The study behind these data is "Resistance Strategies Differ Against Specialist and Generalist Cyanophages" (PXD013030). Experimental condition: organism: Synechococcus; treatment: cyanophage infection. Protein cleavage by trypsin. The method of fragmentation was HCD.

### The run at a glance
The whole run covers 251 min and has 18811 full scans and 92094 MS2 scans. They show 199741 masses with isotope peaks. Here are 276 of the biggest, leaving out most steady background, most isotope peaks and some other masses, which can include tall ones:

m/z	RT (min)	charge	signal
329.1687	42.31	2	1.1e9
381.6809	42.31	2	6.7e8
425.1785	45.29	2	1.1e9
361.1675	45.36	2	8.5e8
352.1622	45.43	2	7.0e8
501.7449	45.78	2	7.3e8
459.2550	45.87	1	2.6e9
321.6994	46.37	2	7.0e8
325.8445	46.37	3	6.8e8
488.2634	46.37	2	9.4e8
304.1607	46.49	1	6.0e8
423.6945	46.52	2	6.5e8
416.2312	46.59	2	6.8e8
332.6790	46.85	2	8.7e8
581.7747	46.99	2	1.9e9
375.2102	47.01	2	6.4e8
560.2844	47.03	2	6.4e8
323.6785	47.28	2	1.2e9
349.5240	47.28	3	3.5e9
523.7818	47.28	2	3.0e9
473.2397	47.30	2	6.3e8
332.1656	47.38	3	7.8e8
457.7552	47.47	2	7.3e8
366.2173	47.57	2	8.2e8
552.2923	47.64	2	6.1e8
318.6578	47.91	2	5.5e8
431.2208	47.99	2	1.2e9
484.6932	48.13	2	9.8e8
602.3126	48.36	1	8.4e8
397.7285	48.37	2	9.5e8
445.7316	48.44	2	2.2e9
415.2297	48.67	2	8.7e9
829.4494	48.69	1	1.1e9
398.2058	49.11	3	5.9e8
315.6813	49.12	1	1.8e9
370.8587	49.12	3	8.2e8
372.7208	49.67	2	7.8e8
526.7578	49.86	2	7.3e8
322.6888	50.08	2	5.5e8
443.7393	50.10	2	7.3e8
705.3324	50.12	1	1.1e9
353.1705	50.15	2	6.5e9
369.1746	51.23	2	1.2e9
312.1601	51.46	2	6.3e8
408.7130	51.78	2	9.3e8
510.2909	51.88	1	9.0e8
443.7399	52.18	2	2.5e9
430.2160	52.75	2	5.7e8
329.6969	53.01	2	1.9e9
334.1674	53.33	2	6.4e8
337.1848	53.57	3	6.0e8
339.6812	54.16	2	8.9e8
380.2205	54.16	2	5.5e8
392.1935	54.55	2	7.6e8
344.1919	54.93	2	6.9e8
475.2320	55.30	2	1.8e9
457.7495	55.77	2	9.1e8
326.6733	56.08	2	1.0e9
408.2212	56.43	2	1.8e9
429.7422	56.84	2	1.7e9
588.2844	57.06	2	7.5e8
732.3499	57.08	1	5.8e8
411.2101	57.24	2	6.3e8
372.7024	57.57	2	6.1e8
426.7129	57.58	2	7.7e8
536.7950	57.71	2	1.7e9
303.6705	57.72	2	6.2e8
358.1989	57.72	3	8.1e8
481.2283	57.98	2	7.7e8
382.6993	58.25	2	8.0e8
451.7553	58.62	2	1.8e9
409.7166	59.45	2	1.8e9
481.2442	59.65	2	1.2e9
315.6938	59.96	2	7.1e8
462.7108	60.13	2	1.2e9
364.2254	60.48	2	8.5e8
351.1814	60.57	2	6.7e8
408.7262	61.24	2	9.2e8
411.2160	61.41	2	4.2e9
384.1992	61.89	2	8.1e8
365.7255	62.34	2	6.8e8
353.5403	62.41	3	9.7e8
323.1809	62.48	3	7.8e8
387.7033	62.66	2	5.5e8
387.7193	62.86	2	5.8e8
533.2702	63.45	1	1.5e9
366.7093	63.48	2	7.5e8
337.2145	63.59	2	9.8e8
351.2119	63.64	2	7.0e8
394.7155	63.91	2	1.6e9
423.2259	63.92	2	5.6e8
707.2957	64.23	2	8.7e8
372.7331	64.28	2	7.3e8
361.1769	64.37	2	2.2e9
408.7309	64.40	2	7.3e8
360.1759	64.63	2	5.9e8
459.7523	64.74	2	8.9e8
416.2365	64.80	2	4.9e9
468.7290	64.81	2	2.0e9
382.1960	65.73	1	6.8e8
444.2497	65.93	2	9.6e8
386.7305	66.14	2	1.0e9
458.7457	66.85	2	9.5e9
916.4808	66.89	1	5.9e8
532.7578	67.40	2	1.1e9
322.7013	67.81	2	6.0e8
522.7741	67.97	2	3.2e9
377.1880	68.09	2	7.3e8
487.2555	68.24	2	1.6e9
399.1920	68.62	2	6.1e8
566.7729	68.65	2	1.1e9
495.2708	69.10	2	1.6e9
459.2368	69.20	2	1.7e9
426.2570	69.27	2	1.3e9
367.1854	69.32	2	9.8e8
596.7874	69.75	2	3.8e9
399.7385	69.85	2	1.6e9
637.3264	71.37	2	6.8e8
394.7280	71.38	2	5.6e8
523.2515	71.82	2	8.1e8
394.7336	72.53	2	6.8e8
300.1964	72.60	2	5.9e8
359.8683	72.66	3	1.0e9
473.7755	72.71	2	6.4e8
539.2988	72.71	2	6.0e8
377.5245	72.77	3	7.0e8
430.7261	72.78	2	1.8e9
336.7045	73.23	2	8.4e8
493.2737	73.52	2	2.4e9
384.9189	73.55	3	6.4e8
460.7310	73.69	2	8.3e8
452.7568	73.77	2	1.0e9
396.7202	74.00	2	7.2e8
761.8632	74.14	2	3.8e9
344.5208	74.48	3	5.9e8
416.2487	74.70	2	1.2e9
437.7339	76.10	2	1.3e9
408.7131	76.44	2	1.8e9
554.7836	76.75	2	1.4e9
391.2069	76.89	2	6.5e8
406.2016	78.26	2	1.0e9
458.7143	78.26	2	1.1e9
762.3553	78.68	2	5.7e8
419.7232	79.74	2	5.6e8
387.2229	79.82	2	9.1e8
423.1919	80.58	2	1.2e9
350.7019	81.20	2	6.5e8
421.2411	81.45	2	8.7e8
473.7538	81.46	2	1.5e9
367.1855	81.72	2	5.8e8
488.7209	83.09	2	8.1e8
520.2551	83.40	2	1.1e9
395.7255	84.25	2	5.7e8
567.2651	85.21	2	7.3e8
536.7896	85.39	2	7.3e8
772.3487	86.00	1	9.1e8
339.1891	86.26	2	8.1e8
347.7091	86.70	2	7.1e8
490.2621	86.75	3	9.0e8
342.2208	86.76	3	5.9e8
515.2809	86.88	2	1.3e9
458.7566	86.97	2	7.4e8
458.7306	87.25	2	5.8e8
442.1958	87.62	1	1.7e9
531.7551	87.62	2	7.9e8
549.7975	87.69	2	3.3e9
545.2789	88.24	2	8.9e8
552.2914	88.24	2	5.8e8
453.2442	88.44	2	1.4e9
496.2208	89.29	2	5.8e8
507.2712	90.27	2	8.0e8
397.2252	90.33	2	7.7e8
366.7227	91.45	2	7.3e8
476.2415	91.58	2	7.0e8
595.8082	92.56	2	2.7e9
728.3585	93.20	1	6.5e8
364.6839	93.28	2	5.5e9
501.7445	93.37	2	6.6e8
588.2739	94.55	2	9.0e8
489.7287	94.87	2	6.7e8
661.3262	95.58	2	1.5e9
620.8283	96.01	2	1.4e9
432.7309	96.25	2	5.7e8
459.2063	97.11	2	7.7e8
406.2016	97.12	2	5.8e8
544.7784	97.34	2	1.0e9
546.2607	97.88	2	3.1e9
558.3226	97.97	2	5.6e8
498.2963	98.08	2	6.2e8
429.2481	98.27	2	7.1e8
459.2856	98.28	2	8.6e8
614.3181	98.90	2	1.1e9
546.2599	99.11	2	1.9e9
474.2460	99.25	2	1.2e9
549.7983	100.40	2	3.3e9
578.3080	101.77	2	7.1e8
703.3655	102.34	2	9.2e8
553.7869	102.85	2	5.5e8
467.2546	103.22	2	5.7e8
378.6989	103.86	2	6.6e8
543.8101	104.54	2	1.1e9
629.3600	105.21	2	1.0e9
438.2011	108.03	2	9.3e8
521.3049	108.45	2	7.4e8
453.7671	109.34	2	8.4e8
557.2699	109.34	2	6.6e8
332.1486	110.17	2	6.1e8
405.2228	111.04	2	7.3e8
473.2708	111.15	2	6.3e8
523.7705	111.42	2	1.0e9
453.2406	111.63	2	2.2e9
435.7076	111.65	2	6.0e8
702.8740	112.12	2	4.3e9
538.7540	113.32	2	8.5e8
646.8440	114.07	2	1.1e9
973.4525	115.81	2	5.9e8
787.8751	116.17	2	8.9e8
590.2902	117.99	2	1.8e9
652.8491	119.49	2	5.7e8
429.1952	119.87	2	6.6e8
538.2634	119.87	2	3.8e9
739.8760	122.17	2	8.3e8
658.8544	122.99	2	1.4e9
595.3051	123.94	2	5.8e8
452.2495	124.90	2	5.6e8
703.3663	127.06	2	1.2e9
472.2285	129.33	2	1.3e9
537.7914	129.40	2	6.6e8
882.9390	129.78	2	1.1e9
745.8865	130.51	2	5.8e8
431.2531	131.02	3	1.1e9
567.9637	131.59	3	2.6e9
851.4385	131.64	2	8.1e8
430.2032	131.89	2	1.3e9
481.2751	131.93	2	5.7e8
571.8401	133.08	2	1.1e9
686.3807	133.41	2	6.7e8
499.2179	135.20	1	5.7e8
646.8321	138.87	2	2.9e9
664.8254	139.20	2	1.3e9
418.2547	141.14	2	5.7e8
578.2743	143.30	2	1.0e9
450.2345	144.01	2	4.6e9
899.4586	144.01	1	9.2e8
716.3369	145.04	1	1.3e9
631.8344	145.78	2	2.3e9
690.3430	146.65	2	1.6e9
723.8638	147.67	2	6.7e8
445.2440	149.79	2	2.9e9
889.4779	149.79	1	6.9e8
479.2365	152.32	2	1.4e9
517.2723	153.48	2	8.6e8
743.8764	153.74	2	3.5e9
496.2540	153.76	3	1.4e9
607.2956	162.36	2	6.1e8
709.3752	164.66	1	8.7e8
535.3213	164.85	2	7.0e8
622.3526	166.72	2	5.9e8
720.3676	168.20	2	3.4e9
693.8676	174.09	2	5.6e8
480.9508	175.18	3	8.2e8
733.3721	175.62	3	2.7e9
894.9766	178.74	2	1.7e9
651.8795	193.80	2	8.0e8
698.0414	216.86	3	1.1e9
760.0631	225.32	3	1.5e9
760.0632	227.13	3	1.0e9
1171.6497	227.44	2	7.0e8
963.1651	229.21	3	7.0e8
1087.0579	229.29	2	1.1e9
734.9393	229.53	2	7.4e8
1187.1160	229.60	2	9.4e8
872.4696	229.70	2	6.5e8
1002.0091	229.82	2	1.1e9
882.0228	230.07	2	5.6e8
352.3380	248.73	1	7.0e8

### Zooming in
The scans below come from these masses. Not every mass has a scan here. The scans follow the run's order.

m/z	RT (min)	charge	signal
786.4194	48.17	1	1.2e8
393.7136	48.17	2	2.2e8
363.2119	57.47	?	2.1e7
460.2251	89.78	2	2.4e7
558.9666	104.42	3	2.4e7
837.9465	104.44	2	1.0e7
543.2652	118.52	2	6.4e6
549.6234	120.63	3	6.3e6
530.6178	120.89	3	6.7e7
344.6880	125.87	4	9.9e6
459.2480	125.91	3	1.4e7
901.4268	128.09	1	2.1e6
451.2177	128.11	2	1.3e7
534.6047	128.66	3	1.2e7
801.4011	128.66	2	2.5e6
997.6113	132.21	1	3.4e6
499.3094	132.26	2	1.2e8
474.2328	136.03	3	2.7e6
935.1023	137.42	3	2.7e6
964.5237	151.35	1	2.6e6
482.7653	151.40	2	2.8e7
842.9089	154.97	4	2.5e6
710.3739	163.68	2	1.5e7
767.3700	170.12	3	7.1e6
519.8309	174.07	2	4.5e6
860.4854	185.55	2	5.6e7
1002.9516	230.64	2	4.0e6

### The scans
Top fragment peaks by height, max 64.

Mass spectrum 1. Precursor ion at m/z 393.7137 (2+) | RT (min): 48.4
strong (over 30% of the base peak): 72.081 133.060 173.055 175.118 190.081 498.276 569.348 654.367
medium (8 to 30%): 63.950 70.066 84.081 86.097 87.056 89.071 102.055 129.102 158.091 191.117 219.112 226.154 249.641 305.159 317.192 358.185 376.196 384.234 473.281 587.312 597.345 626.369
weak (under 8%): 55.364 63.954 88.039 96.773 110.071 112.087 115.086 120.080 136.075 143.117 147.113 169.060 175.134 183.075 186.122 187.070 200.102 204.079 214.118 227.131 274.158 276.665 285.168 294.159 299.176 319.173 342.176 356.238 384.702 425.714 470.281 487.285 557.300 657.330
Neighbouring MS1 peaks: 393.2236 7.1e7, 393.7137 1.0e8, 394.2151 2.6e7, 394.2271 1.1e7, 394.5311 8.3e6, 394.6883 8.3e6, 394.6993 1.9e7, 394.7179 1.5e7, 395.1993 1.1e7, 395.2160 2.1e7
ID: RQVNVGN
Certainty: highly likely
Matched peaks: immonium V at 72.081 | immonium N at 87.056 | immonium R-17 at 112.087 | y1 at 133.060 | y2-17 at 173.055 | internal-VN-28 at 186.122 | y2 at 190.081 | internal-VN at 214.118 | b4^2 at 249.641 | b2 at 285.168 | b5^2 at 299.176 | b6-17^2 at 319.173 | internal-QVN at 342.176 | a3 at 356.238 | b3 at 384.234 | a4 at 470.281 | b4 at 498.276 | a5 at 569.348 | b5 at 597.345 | a6 at 626.369 | b6 at 654.367

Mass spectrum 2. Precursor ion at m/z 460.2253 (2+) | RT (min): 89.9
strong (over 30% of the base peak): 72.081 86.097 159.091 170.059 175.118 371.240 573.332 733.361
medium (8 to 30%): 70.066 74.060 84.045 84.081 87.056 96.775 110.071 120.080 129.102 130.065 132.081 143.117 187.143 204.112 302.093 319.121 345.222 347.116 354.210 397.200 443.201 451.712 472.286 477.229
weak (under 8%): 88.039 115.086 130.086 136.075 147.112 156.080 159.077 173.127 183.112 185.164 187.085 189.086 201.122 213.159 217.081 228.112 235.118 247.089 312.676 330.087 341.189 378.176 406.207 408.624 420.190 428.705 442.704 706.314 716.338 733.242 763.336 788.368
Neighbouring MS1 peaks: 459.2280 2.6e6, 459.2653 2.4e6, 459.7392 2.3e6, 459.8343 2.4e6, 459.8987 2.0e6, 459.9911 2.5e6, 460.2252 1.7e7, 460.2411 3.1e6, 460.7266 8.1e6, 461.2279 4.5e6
ID: WC[+57.0215]TTPVR
Certainty: almost certain
Matched peaks: immonium P at 70.066 | immonium V at 72.081 | immonium T at 74.060 | immonium W at 159.091 | y1 at 175.118 | a2 at 319.121 | b2 at 347.116 | y3-17 at 354.210 | y3 at 371.240 | parent-17^2 at 451.712 | y4 at 472.286 | y5 at 573.332 | y6-17 at 716.338 | y6 at 733.361

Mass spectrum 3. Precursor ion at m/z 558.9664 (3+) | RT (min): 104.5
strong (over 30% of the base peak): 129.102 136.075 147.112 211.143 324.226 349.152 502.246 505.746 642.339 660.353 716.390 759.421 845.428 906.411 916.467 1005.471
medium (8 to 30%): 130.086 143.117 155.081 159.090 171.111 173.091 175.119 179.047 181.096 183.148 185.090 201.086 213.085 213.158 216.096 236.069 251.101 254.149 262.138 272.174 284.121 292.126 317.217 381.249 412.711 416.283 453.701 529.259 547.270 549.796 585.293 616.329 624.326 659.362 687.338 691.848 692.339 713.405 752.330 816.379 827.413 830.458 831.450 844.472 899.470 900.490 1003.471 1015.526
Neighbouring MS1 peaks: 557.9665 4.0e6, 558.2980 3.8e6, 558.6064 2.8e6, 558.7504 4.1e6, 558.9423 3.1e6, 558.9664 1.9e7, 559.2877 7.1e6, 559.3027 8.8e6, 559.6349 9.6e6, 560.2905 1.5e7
ID: KDTTTIVAEGNEVAVK
Certainty: almost certain
Matched peaks: y1-18 at 129.102 | y1-17 at 130.086 | y1 at 147.112 | b3^2 at 173.091 | y3 at 317.217 | y4 at 416.283 | b5-18 at 529.259 | b5 at 547.270 | b6-18 at 642.339 | y6 at 659.362 | b6 at 660.353 | y7 at 716.390 | b7 at 759.421 | b8 at 830.458 | y8 at 845.428 | y9 at 916.467

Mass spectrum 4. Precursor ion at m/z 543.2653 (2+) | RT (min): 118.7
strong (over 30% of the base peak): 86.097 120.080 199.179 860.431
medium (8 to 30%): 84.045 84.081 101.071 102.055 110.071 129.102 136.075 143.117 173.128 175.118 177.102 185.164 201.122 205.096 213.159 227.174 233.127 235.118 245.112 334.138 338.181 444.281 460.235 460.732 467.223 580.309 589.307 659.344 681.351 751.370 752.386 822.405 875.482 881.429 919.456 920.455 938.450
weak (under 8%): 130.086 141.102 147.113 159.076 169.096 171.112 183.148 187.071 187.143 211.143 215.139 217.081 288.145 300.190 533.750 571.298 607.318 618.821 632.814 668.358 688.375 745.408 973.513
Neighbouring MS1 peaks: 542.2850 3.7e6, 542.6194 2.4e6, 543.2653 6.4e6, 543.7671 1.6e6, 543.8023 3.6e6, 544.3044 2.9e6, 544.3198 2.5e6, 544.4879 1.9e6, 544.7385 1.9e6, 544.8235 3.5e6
ID: FGEATIEYR
Certainty: almost certain
Matched peaks: immonium E-18 at 84.045 | immonium L/I at 86.097 | immonium E at 102.055 | immonium F at 120.080 | immonium Y at 136.075 | internal-GE-28 at 159.076 | y1 at 175.118 | a2 at 177.102 | internal-GE at 187.071 | internal-TI-28 at 187.143 | b2 at 205.096 | internal-TI at 215.139 | b3 at 334.138 | y2 at 338.181 | y8-18^2 at 460.732 | y3 at 467.223 | y4 at 580.309 | y5 at 681.351 | y6 at 752.386 | y7 at 881.429 | y8-18 at 920.455 | y8 at 938.450

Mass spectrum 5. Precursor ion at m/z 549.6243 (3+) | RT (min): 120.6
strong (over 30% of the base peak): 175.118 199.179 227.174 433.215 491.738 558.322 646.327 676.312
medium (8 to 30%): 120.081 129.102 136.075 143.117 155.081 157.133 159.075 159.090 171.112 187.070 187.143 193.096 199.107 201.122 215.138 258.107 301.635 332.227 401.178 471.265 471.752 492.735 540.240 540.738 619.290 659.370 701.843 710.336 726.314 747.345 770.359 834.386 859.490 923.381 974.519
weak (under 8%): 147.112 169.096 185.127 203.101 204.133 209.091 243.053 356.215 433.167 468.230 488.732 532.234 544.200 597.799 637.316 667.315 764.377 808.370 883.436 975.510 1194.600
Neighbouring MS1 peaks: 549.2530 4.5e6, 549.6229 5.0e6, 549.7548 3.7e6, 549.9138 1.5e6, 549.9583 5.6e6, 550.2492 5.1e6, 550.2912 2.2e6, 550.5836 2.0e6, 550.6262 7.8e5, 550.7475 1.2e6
ID: LIEPGYDSLTPEK[+57.0215]K
Certainty: more likely than not
Matched peaks: y1-18 at 129.102 | immonium Y at 136.075 | y1 at 147.112 | a2 at 199.179 | b2 at 227.174 | y2 at 332.227 | b3 at 356.215 | internal-PGYD at 433.167 | y4 at 558.322 | y10^2 at 597.799 | y11-18^2 at 637.316 | y11^2 at 646.327 | y5 at 659.370 | y12-18^2 at 701.843 | b7-18 at 770.359 | y7 at 859.490 | y8 at 974.519 | y10 at 1194.600

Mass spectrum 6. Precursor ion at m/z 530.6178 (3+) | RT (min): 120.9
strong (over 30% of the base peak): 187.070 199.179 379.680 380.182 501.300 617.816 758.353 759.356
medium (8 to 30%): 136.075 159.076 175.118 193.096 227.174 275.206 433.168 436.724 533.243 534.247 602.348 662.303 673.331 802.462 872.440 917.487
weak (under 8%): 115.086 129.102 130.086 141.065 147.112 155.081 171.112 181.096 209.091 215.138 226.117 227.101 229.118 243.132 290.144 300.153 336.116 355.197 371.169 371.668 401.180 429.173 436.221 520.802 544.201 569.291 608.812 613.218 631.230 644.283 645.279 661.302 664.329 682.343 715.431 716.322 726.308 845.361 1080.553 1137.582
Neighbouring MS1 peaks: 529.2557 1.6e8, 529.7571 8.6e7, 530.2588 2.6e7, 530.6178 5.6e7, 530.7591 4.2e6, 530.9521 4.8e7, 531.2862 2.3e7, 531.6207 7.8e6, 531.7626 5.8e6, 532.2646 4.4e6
ID: LIEPGYDSLTPEKK
Certainty: almost certain
Matched peaks: y1-18 at 129.102 | y1-17 at 130.086 | immonium Y at 136.075 | y1 at 147.112 | a2 at 199.179 | b2 at 227.174 | y2 at 275.206 | internal-GYD at 336.116 | internal-PEK at 355.197 | internal-PGYD at 433.168 | y4 at 501.300 | y10^2 at 569.291 | y5 at 602.348 | y11-18^2 at 608.812 | y11^2 at 617.816 | y12-18^2 at 673.331 | y12^2 at 682.343 | y6 at 715.431 | y7 at 802.462 | y8 at 917.487 | y9 at 1080.553 | y10 at 1137.582

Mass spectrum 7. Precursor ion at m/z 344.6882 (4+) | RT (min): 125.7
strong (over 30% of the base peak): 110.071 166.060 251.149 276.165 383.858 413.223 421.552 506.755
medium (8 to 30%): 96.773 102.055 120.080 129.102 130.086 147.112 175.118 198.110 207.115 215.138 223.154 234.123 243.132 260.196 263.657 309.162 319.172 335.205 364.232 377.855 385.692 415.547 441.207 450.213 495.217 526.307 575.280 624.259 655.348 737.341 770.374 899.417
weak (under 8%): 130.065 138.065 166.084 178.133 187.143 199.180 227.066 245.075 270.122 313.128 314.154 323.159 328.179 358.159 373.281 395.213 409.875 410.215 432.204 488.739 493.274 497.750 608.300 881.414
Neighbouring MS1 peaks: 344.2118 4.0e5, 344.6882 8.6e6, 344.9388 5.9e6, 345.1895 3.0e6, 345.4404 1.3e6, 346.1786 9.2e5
ID: LLHLEDELHTR
Certainty: almost certain
Matched peaks: immonium E at 102.055 | immonium H at 110.071 | y1 at 175.118 | y3-18^2 at 198.110 | a2 at 199.180 | y3^2 at 207.115 | internal-LE-28 at 215.138 | internal-LH-28 at 223.154 | internal-ED-18 at 227.066 | internal-LE at 243.132 | internal-ED at 245.075 | internal-LH at 251.149 | y4^2 at 263.657 | y2 at 276.165 | y5-18^2 at 319.172 | y5^2 at 328.179 | internal-LED at 358.159 | b3 at 364.232 | y9^3 at 383.858 | y6^2 at 385.692 | y3-18 at 395.213 | y3 at 413.223 | y10^3 at 421.552 | y7-18^2 at 441.207 | y7^2 at 450.213 | internal-LHLE at 493.274 | internal-HLED at 495.217 | y8-18^2 at 497.750 | y8^2 at 506.755 | y4 at 526.307 | y9^2 at 575.280 | y5 at 655.348 | y6 at 770.374 | y7-18 at 881.414 | y7 at 899.417

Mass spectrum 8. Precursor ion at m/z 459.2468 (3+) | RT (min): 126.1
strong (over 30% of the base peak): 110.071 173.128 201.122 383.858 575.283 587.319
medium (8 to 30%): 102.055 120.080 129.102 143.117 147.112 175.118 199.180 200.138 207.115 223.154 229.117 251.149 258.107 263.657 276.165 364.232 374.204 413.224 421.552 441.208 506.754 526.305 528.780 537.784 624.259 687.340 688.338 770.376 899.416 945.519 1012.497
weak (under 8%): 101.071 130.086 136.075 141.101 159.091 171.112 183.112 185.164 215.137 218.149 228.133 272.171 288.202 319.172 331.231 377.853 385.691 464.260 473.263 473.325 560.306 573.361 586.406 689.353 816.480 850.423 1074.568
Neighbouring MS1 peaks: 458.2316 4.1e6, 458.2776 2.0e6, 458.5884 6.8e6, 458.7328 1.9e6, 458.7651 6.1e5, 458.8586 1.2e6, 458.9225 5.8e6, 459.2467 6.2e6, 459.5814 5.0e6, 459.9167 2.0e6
The same neutral mass as scan 7, at another charge and at about the same time. Recurring here: scan 7's y4^2, y6, y6^2, y7, y8^2, y9^2, y9^3 and y10^3.
ID: LLHLEDELHTR
Certainty: almost certain
Matched peaks: immonium E at 102.055 | immonium H at 110.071 | y1 at 175.118 | a2 at 199.180 | y3^2 at 207.115 | y4^2 at 263.657 | y2 at 276.165 | y5-18^2 at 319.172 | b3 at 364.232 | y9^3 at 383.858 | y6^2 at 385.691 | y3 at 413.224 | y10^3 at 421.552 | y7-18^2 at 441.208 | y8^2 at 506.754 | y4 at 526.305 | y9^2 at 575.283 | y6 at 770.376 | b7 at 850.423 | y7 at 899.416 | y8 at 1012.497
Probably mixed in: SLVEEDKLELAK (3+), giving y1 at 147.112 | b2 at 201.122 | y2 at 218.149 | y3 at 331.231 | y5 at 573.361 | y7 at 816.480 | y8 at 945.519 | y9 at 1074.568

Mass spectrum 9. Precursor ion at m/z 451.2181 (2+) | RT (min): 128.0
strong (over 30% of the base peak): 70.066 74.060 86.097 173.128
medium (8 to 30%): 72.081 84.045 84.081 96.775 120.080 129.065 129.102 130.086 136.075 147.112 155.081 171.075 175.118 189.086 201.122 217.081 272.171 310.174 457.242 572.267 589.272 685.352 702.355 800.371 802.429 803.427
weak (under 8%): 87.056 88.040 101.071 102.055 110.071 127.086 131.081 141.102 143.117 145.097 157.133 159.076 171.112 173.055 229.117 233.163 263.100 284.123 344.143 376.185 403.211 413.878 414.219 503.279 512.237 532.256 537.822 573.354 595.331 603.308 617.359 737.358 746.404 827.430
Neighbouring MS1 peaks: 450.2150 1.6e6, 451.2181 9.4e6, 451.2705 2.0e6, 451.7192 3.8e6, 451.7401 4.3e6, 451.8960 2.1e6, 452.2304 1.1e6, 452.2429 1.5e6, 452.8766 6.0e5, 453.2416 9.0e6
ID: TDLDFYK
Certainty: almost certain
Matched peaks: a1 at 74.060 | immonium K-17 at 84.081 | immonium L/I at 86.097 | immonium D at 88.040 | immonium F at 120.080 | y1-18 at 129.102 | y1-17 at 130.086 | immonium Y at 136.075 | y1 at 147.112 | a2 at 189.086 | internal-DL-28 at 201.122 | b2 at 217.081 | internal-DL at 229.117 | internal-DF at 263.100 | y2 at 310.174 | internal-DLD at 344.143 | internal-LDF at 376.185 | y3 at 457.242 | y4 at 572.267 | y5 at 685.352 | y6 at 800.371

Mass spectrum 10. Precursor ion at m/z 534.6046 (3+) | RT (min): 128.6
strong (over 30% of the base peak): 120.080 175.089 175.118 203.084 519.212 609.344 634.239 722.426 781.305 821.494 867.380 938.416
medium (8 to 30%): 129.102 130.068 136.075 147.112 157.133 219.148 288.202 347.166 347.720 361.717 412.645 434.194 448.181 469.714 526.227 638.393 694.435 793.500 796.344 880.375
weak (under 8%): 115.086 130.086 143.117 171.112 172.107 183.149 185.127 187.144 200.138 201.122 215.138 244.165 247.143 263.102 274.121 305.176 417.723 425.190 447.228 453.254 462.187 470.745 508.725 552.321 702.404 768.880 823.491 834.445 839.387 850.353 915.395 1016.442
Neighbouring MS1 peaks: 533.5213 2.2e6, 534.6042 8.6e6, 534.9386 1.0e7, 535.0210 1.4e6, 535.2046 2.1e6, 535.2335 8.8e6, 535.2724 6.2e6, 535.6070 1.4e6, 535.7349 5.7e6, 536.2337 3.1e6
ID: AGRPAVGIVFDGDGDR
Certainty: almost certain
Matched peaks: immonium F at 120.080 | internal-AV-28 at 143.117 | internal-AV at 171.112 | y1 at 175.118 | internal-VF-28 at 219.148 | internal-VF at 247.143 | internal-FD at 263.102 | b7^2 at 305.176 | y3 at 347.166 | b8^2 at 361.717 | b5 at 453.254 | y4 at 462.187 | y5 at 519.212 | b6 at 552.321 | b7 at 609.344 | y6 at 634.239 | a8 at 694.435 | b8 at 722.426 | y7 at 781.305 | a9 at 793.500 | b9 at 821.494 | y8 at 880.375

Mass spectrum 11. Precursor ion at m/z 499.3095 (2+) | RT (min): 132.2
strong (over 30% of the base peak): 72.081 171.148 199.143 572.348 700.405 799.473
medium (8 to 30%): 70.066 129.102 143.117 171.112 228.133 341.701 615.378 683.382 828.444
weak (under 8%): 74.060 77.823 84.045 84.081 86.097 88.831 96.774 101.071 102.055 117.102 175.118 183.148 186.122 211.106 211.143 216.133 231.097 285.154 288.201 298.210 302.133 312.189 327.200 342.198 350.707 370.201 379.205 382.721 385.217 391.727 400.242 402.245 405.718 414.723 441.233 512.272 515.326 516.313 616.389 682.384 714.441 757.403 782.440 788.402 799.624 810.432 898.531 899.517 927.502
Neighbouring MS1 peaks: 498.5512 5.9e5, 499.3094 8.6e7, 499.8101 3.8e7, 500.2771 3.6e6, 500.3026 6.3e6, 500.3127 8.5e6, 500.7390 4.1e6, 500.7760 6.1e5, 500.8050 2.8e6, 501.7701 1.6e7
ID: VVVQGINLR
Certainty: almost certain
Matched peaks: immonium V at 72.081 | immonium Q-17 at 84.045 | immonium L/I at 86.097 | immonium Q at 101.071 | internal-GI-28 at 143.117 | internal-GI at 171.112 | a2 at 171.148 | y1 at 175.118 | b2 at 199.143 | internal-VQ at 228.133 | internal-VQG at 285.154 | y2 at 288.201 | b3 at 298.210 | internal-VVQ at 327.200 | y6^2 at 350.707 | y3-17 at 385.217 | y7-17^2 at 391.727 | y7^2 at 400.242 | y3 at 402.245 | y4 at 515.326 | y5 at 572.348 | y6-17 at 683.382 | y6 at 700.405 | y7-17 at 782.440 | y7 at 799.473

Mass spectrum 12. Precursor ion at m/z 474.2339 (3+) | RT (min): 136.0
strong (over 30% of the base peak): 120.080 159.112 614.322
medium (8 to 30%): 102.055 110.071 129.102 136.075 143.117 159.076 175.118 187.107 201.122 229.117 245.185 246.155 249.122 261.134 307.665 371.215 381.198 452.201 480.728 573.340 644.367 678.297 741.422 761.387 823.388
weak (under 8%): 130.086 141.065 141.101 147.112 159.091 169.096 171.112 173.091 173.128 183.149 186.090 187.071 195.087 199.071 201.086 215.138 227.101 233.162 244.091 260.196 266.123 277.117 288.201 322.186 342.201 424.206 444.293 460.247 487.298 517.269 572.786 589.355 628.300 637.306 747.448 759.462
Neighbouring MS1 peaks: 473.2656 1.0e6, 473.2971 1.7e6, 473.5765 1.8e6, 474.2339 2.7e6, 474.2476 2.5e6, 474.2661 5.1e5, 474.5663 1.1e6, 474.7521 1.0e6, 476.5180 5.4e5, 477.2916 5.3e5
ID: FEALHGYELDAR
Certainty: almost certain
Matched peaks: immonium E at 102.055 | immonium H at 110.071 | immonium F at 120.080 | immonium Y at 136.075 | y1 at 175.118 | y2 at 246.155 | a2 at 249.122 | b2 at 277.117 | internal-ALH at 322.186 | y8^2 at 480.728 | y10^2 at 572.786 | y11-18^2 at 628.300 | y11^2 at 637.306 | y7 at 823.388

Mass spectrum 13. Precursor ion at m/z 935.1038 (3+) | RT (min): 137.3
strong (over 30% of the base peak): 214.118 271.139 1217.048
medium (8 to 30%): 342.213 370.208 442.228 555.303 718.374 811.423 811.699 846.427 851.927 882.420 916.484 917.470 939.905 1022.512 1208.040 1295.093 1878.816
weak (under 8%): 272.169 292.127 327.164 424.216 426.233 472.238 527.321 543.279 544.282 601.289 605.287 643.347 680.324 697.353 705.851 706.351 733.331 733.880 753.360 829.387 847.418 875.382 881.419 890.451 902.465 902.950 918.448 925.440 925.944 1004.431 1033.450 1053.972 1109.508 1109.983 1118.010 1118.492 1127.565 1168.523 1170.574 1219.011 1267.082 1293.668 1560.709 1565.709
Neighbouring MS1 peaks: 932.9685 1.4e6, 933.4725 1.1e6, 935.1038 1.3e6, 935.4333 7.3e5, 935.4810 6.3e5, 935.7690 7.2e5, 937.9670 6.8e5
ID: unidentified

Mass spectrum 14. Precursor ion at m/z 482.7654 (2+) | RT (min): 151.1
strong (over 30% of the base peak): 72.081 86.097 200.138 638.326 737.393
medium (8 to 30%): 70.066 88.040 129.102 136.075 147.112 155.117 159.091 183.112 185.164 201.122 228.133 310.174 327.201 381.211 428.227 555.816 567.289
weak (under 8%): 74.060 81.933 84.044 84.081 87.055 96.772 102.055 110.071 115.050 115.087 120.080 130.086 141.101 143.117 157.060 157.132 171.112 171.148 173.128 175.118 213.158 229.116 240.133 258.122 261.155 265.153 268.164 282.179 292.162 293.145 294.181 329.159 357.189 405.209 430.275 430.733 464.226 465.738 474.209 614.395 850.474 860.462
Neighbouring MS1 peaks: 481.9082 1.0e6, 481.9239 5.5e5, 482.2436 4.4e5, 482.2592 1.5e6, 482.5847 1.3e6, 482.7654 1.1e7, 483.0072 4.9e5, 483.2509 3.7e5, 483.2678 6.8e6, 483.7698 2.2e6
ID: NLVAWSFK
Certainty: almost certain
Matched peaks: immonium V at 72.081 | immonium K-17 at 84.081 | immonium L/I at 86.097 | a1 at 87.055 | immonium F at 120.080 | y1-18 at 129.102 | y1-17 at 130.086 | internal-VA-28 at 143.117 | y1 at 147.112 | immonium W at 159.091 | internal-VA at 171.112 | internal-LV-28 at 185.164 | a2 at 200.138 | internal-LV at 213.158 | b2 at 228.133 | internal-AW at 258.122 | y2 at 294.181 | b3-17 at 310.174 | b3 at 327.201 | internal-VAW at 357.189 | y3 at 381.211 | y4 at 567.289 | y5 at 638.326 | y6 at 737.393 | y7 at 850.474

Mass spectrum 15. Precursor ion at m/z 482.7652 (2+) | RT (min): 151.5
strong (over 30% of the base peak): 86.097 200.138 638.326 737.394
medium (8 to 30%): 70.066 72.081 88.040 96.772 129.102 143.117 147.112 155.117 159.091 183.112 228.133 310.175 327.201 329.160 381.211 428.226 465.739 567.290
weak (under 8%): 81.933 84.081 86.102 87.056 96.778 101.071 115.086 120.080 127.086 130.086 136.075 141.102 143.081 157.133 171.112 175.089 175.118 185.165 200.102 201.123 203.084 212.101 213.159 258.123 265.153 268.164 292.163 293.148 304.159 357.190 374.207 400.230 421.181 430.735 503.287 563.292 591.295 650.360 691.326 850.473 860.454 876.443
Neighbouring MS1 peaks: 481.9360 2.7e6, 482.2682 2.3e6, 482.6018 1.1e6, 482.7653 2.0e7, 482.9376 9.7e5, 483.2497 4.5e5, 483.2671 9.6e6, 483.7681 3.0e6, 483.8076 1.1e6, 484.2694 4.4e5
The same precursor as scan 14 and at about the same time. The peaks in common include scan 14's b2, b3, y1, y3, y4, y5, y6 and y7.
ID: NLVAWSFK
Certainty: almost certain
Matched peaks: immonium V at 72.081 | immonium K-17 at 84.081 | immonium L/I at 86.097 | a1 at 87.056 | immonium F at 120.080 | y1-18 at 129.102 | y1-17 at 130.086 | internal-VA-28 at 143.117 | y1 at 147.112 | immonium W at 159.091 | internal-VA at 171.112 | internal-LV-28 at 185.165 | a2 at 200.138 | internal-LV at 213.159 | b2 at 228.133 | internal-AW at 258.123 | b3-17 at 310.175 | b3 at 327.201 | internal-VAW at 357.190 | y3 at 381.211 | y4 at 567.290 | y5 at 638.326 | y6 at 737.394 | y7 at 850.473

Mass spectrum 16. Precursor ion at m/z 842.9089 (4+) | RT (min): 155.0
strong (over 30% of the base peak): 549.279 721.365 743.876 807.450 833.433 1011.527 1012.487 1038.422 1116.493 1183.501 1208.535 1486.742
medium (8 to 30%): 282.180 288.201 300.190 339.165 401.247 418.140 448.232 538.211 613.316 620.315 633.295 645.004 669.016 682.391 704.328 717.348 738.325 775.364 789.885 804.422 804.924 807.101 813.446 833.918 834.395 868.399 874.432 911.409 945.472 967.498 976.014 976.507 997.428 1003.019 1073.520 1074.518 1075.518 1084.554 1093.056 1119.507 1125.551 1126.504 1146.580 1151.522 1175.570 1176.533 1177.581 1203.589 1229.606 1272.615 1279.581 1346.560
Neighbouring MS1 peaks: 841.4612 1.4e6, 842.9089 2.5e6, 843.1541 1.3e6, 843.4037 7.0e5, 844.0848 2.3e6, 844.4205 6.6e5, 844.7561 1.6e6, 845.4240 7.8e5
ID: QAGGQLFQKRPDVISPGGNAYGEEM[+15.9949]TATC[+57.0215]LR as its M+1 isotope
Certainty: highly likely
Matched peaks: internal-VIS-18 at 282.180 | y2 at 288.201 | internal-VIS at 300.190 | y3 at 448.232 | y4 at 549.279 | y5 at 620.315 | y6-17 at 704.328 | y6 at 721.365 | b15-18^2 at 804.422 | b15-17^2 at 804.924 | b15^2 at 813.446 | y7 at 868.399 | b19-17^2 at 967.498 | b19^2 at 976.014 | b19^2+i at 976.507 | y8 at 997.428 | b20-17^2 at 1003.019 | b20^2 at 1011.527 | b21-17^2 at 1084.554 | b21^2 at 1093.056 | y10-64 at 1119.507 | b23-17^2 at 1177.581 | y10 at 1183.501 | y11 at 1346.560

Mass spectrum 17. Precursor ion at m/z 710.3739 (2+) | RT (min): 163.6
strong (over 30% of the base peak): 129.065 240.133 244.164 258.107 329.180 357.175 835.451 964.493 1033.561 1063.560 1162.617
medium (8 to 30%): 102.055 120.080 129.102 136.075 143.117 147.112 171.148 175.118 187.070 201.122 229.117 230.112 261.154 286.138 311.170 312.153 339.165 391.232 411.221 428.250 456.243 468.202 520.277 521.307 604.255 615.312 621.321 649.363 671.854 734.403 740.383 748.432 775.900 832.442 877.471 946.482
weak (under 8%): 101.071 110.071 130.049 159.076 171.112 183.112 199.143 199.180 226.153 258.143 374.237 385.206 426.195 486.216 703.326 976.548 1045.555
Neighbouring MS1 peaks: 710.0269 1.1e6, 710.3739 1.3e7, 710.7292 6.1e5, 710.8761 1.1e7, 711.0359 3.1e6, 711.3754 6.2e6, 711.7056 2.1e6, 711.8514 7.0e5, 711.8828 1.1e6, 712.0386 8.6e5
ID: AGEVVETITEFPK
Certainty: almost certain
Matched peaks: a2 at 101.071 | immonium E at 102.055 | immonium F at 120.080 | b2 at 129.065 | y1-18 at 129.102 | y1 at 147.112 | internal-GE-28 at 159.076 | internal-VV-28 at 171.148 | internal-GE at 187.070 | internal-VV at 199.143 | internal-EV-28 at 201.122 | y2-18 at 226.153 | internal-EV at 229.117 | a3 at 230.112 | y2 at 244.164 | b3 at 258.107 | internal-GEV at 286.138 | a4 at 329.180 | b4-18 at 339.165 | b4 at 357.175 | internal-GEVV at 385.206 | y3 at 391.232 | a5 at 428.250 | b5 at 456.243 | y4 at 520.277 | y5 at 621.321 | y6 at 734.403 | y7 at 835.451 | y8-18 at 946.482 | y8 at 964.493 | y9-18 at 1045.555 | y9 at 1063.560

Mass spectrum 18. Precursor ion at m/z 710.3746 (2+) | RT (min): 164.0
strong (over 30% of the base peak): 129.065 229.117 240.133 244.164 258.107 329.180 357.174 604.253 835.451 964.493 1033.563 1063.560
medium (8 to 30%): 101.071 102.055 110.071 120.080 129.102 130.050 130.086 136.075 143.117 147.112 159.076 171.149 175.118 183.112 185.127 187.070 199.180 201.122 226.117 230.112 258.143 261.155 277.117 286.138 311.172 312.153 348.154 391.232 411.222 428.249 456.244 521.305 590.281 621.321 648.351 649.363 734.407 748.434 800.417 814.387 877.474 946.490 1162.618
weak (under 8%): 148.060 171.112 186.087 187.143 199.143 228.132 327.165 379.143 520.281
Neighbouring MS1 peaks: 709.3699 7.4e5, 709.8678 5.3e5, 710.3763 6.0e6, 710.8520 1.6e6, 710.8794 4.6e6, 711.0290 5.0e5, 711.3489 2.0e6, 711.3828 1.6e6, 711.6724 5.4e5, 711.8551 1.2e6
Same precursor as scan 17 and at about the same time. Shared peaks include that scan's y1, y2, y3, y5, y6, y7, y8 and y9.
ID: AGEVVETITEFPK
Certainty: highly likely
Matched peaks: a2 at 101.071 | immonium E at 102.055 | immonium F at 120.080 | b2 at 129.065 | y1-18 at 129.102 | y1-17 at 130.086 | y1 at 147.112 | internal-GE-28 at 159.076 | internal-VV-28 at 171.149 | internal-GE at 187.070 | internal-VV at 199.143 | internal-EV-28 at 201.122 | internal-EV at 229.117 | a3 at 230.112 | y2 at 244.164 | b3 at 258.107 | internal-EF at 277.117 | internal-GEV at 286.138 | a4 at 329.180 | b4 at 357.174 | y3 at 391.232 | a5 at 428.249 | b5 at 456.244 | y5 at 621.321 | y6 at 734.407 | y7 at 835.451 | y8-18 at 946.490 | y8 at 964.493 | y9 at 1063.560

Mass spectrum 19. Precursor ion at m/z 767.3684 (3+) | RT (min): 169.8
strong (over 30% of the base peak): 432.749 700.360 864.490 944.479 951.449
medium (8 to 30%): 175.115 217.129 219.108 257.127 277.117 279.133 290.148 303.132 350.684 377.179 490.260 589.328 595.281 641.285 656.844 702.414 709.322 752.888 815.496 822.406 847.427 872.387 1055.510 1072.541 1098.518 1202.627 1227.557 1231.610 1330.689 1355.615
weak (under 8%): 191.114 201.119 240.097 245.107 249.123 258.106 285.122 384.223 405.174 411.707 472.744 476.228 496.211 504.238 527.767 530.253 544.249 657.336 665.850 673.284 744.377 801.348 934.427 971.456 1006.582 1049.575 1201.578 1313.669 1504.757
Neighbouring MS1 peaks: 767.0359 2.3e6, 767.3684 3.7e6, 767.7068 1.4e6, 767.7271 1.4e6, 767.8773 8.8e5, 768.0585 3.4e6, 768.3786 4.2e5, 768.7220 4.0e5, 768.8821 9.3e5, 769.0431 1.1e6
ID: AHSEAVNIEFEQPFPVEEAR as its M+1 isotope
Certainty: highly likely
Matched peaks: internal-EQ-18 at 240.097 | internal-EF-28 at 249.123 | internal-EQ at 258.106 | internal-EF at 277.117 | y6^2 at 350.684 | internal-FEQ at 405.174 | b8^2 at 411.707 | y8^2 at 472.744 | b9^2 at 476.228 | b5 at 496.211 | y4 at 504.238 | y9-18^2 at 527.767 | b6 at 595.281 | y6 at 700.360 | b7 at 709.322 | b8 at 822.406 | y7 at 847.427 | b9-17 at 934.427 | y8 at 944.479 | b9 at 951.449 | y9-17 at 1055.510 | y9 at 1072.541 | b10 at 1098.518 | y10 at 1201.578 | b11 at 1227.557 | b12 at 1355.615

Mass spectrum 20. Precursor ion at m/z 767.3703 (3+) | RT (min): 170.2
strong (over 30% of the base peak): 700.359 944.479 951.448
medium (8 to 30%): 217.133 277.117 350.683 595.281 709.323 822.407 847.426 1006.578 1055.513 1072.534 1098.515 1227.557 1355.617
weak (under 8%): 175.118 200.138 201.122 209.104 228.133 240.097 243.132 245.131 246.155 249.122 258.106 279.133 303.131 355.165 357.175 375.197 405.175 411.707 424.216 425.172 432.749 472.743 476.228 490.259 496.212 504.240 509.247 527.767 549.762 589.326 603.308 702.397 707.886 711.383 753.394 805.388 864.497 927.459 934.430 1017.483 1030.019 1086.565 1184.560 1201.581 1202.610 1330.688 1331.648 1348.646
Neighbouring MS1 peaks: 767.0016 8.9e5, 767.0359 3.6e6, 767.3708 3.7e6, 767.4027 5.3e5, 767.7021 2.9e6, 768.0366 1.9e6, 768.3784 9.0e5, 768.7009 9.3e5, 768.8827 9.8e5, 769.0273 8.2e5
ID: AHSEAVNIEFEQPFPVEEAR as its M+1 isotope
Certainty: highly likely
Matched peaks: y1 at 175.118 | internal-NI-28 at 200.138 | b2 at 209.104 | internal-NI at 228.133 | internal-EQ-18 at 240.097 | internal-IE at 243.132 | y2 at 246.155 | internal-EF-28 at 249.122 | internal-EQ at 258.106 | internal-EF at 277.117 | y6^2 at 350.683 | b7^2 at 355.165 | internal-NIE at 357.175 | y3 at 375.197 | internal-FEQ at 405.175 | b8^2 at 411.707 | y7^2 at 424.216 | b4 at 425.172 | y8^2 at 472.743 | b9^2 at 476.228 | b5 at 496.212 | y4 at 504.240 | y9-18^2 at 527.767 | b10^2 at 549.762 | b6 at 595.281 | y5 at 603.308 | y6 at 700.359 | b7 at 709.323 | b8 at 822.407 | y7 at 847.426 | y8-17 at 927.459 | b9-17 at 934.430 | y8 at 944.479 | b9 at 951.448 | y9-17 at 1055.513 | y9 at 1072.534 | b10 at 1098.515 | y10-17 at 1184.560 | y10 at 1201.581 | b11 at 1227.557 | y11 at 1348.646 | b12 at 1355.617

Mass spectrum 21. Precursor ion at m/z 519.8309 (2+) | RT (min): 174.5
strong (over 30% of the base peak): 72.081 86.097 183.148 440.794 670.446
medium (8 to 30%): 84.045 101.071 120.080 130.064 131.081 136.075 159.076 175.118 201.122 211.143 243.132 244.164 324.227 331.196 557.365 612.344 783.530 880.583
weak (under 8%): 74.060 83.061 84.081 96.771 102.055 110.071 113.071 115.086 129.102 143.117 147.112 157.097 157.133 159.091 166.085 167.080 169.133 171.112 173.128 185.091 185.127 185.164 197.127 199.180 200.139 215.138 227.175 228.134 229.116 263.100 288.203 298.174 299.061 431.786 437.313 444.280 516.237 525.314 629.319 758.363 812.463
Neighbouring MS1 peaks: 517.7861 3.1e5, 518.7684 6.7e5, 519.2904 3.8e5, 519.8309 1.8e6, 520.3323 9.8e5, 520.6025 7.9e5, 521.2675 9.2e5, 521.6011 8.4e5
ID: ASPLLLLSPK
Certainty: almost certain
Matched peaks: immonium K-17 at 84.081 | immonium L/I at 86.097 | y1-18 at 129.102 | a2 at 131.081 | y1 at 147.112 | internal-SP-28 at 157.097 | b2 at 159.076 | internal-SP-18 at 167.080 | internal-LS-28 at 173.128 | internal-PL-28 at 183.148 | internal-SP at 185.091 | internal-LL-28 at 199.180 | internal-LS at 201.122 | internal-PL at 211.143 | internal-LL at 227.175 | a3 at 228.134 | y2 at 244.164 | internal-SPL at 298.174 | internal-PLL at 324.227 | y3 at 331.196 | y8-18^2 at 431.786 | internal-PLLL at 437.313 | y8^2 at 440.794 | y4 at 444.280 | y5 at 557.365 | y6 at 670.446 | y7 at 783.530 | y8 at 880.583

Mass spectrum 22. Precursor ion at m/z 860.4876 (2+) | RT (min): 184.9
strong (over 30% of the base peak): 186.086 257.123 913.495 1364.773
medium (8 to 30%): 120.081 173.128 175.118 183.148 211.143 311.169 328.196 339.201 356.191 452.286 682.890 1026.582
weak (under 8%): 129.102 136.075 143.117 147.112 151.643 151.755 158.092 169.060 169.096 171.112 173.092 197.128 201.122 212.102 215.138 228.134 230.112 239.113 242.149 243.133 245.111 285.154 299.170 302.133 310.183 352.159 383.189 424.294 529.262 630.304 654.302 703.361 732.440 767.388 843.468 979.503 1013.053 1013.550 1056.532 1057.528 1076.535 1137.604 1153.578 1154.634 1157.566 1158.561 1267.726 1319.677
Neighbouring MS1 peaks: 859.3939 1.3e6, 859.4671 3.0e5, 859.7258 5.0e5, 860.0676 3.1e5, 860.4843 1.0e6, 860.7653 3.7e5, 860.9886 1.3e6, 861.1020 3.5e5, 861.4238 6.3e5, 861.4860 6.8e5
ID: unassigned

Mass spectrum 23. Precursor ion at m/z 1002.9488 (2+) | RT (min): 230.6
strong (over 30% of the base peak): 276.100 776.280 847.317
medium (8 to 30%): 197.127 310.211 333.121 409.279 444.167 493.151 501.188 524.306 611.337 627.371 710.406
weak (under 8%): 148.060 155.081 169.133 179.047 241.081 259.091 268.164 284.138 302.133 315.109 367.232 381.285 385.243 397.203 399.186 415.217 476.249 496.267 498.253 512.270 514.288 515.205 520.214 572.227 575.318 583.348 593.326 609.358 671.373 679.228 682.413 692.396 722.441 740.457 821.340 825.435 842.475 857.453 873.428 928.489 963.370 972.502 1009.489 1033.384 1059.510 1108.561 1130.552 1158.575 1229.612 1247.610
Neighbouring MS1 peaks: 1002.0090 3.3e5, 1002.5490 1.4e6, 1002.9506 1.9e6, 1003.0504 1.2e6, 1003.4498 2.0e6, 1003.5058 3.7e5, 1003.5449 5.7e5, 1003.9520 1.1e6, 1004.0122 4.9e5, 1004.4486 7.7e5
ID: SDVPVLVDFWAPWC[+57.0215]GPC[+57.0215]
Certainty: almost certain
Matched peaks: internal-GP at 155.081 | internal-VP-28 at 169.133 | y1 at 179.047 | internal-VP at 197.127 | y2 at 276.100 | internal-PW at 284.138 | b3 at 302.133 | internal-PVL at 310.211 | y3-18 at 315.109 | y3 at 333.121 | b4 at 399.186 | internal-VPVL at 409.279 | internal-PWC[+57.0215] at 444.167 | y4 at 493.151 | b5 at 498.253 | internal-PWC[+57.0215]G at 501.188 | internal-APWC[+57.0215] at 515.205 | internal-DFWA at 520.214 | internal-PVLVD at 524.306 | b6-18 at 593.326 | b6 at 611.337 | internal-PVLVDF at 671.373 | y5 at 679.228 | a7 at 682.413 | b7-18 at 692.396 | b7 at 710.406 | y6 at 776.280 | b8 at 825.435 | y7 at 847.317 | b9 at 972.502 | b10 at 1158.575 | b11 at 1229.612

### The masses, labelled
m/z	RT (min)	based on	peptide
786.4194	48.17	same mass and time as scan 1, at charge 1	RQVNVGN
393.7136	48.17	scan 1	RQVNVGN
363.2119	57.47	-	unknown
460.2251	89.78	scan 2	WC[+57.0215]TTPVR
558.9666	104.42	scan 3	KDTTTIVAEGNEVAVK
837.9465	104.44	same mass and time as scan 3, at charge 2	KDTTTIVAEGNEVAVK
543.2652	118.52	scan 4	FGEATIEYR
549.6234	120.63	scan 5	LIEPGYDSLTPEK[+57.0215]K (uncertain)
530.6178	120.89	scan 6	LIEPGYDSLTPEKK
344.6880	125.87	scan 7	LLHLEDELHTR
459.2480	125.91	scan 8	LLHLEDELHTR
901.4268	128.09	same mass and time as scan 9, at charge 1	TDLDFYK
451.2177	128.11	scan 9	TDLDFYK
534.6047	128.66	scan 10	AGRPAVGIVFDGDGDR
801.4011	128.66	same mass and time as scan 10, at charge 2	AGRPAVGIVFDGDGDR
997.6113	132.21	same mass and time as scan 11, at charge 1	VVVQGINLR
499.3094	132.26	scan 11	VVVQGINLR
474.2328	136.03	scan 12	FEALHGYELDAR
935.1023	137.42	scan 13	unknown
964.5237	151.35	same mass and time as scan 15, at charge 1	NLVAWSFK
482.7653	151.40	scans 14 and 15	NLVAWSFK
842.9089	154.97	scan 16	QAGGQLFQKRPDVISPGGNAYGEEM[+15.9949]TATC[+57.0215]LR as its M+1 isotope
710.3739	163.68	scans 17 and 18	AGEVVETITEFPK
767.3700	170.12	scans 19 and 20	AHSEAVNIEFEQPFPVEEAR as its M+1 isotope
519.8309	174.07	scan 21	ASPLLLLSPK
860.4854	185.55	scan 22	unknown
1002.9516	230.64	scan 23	SDVPVLVDFWAPWC[+57.0215]GPC[+57.0215]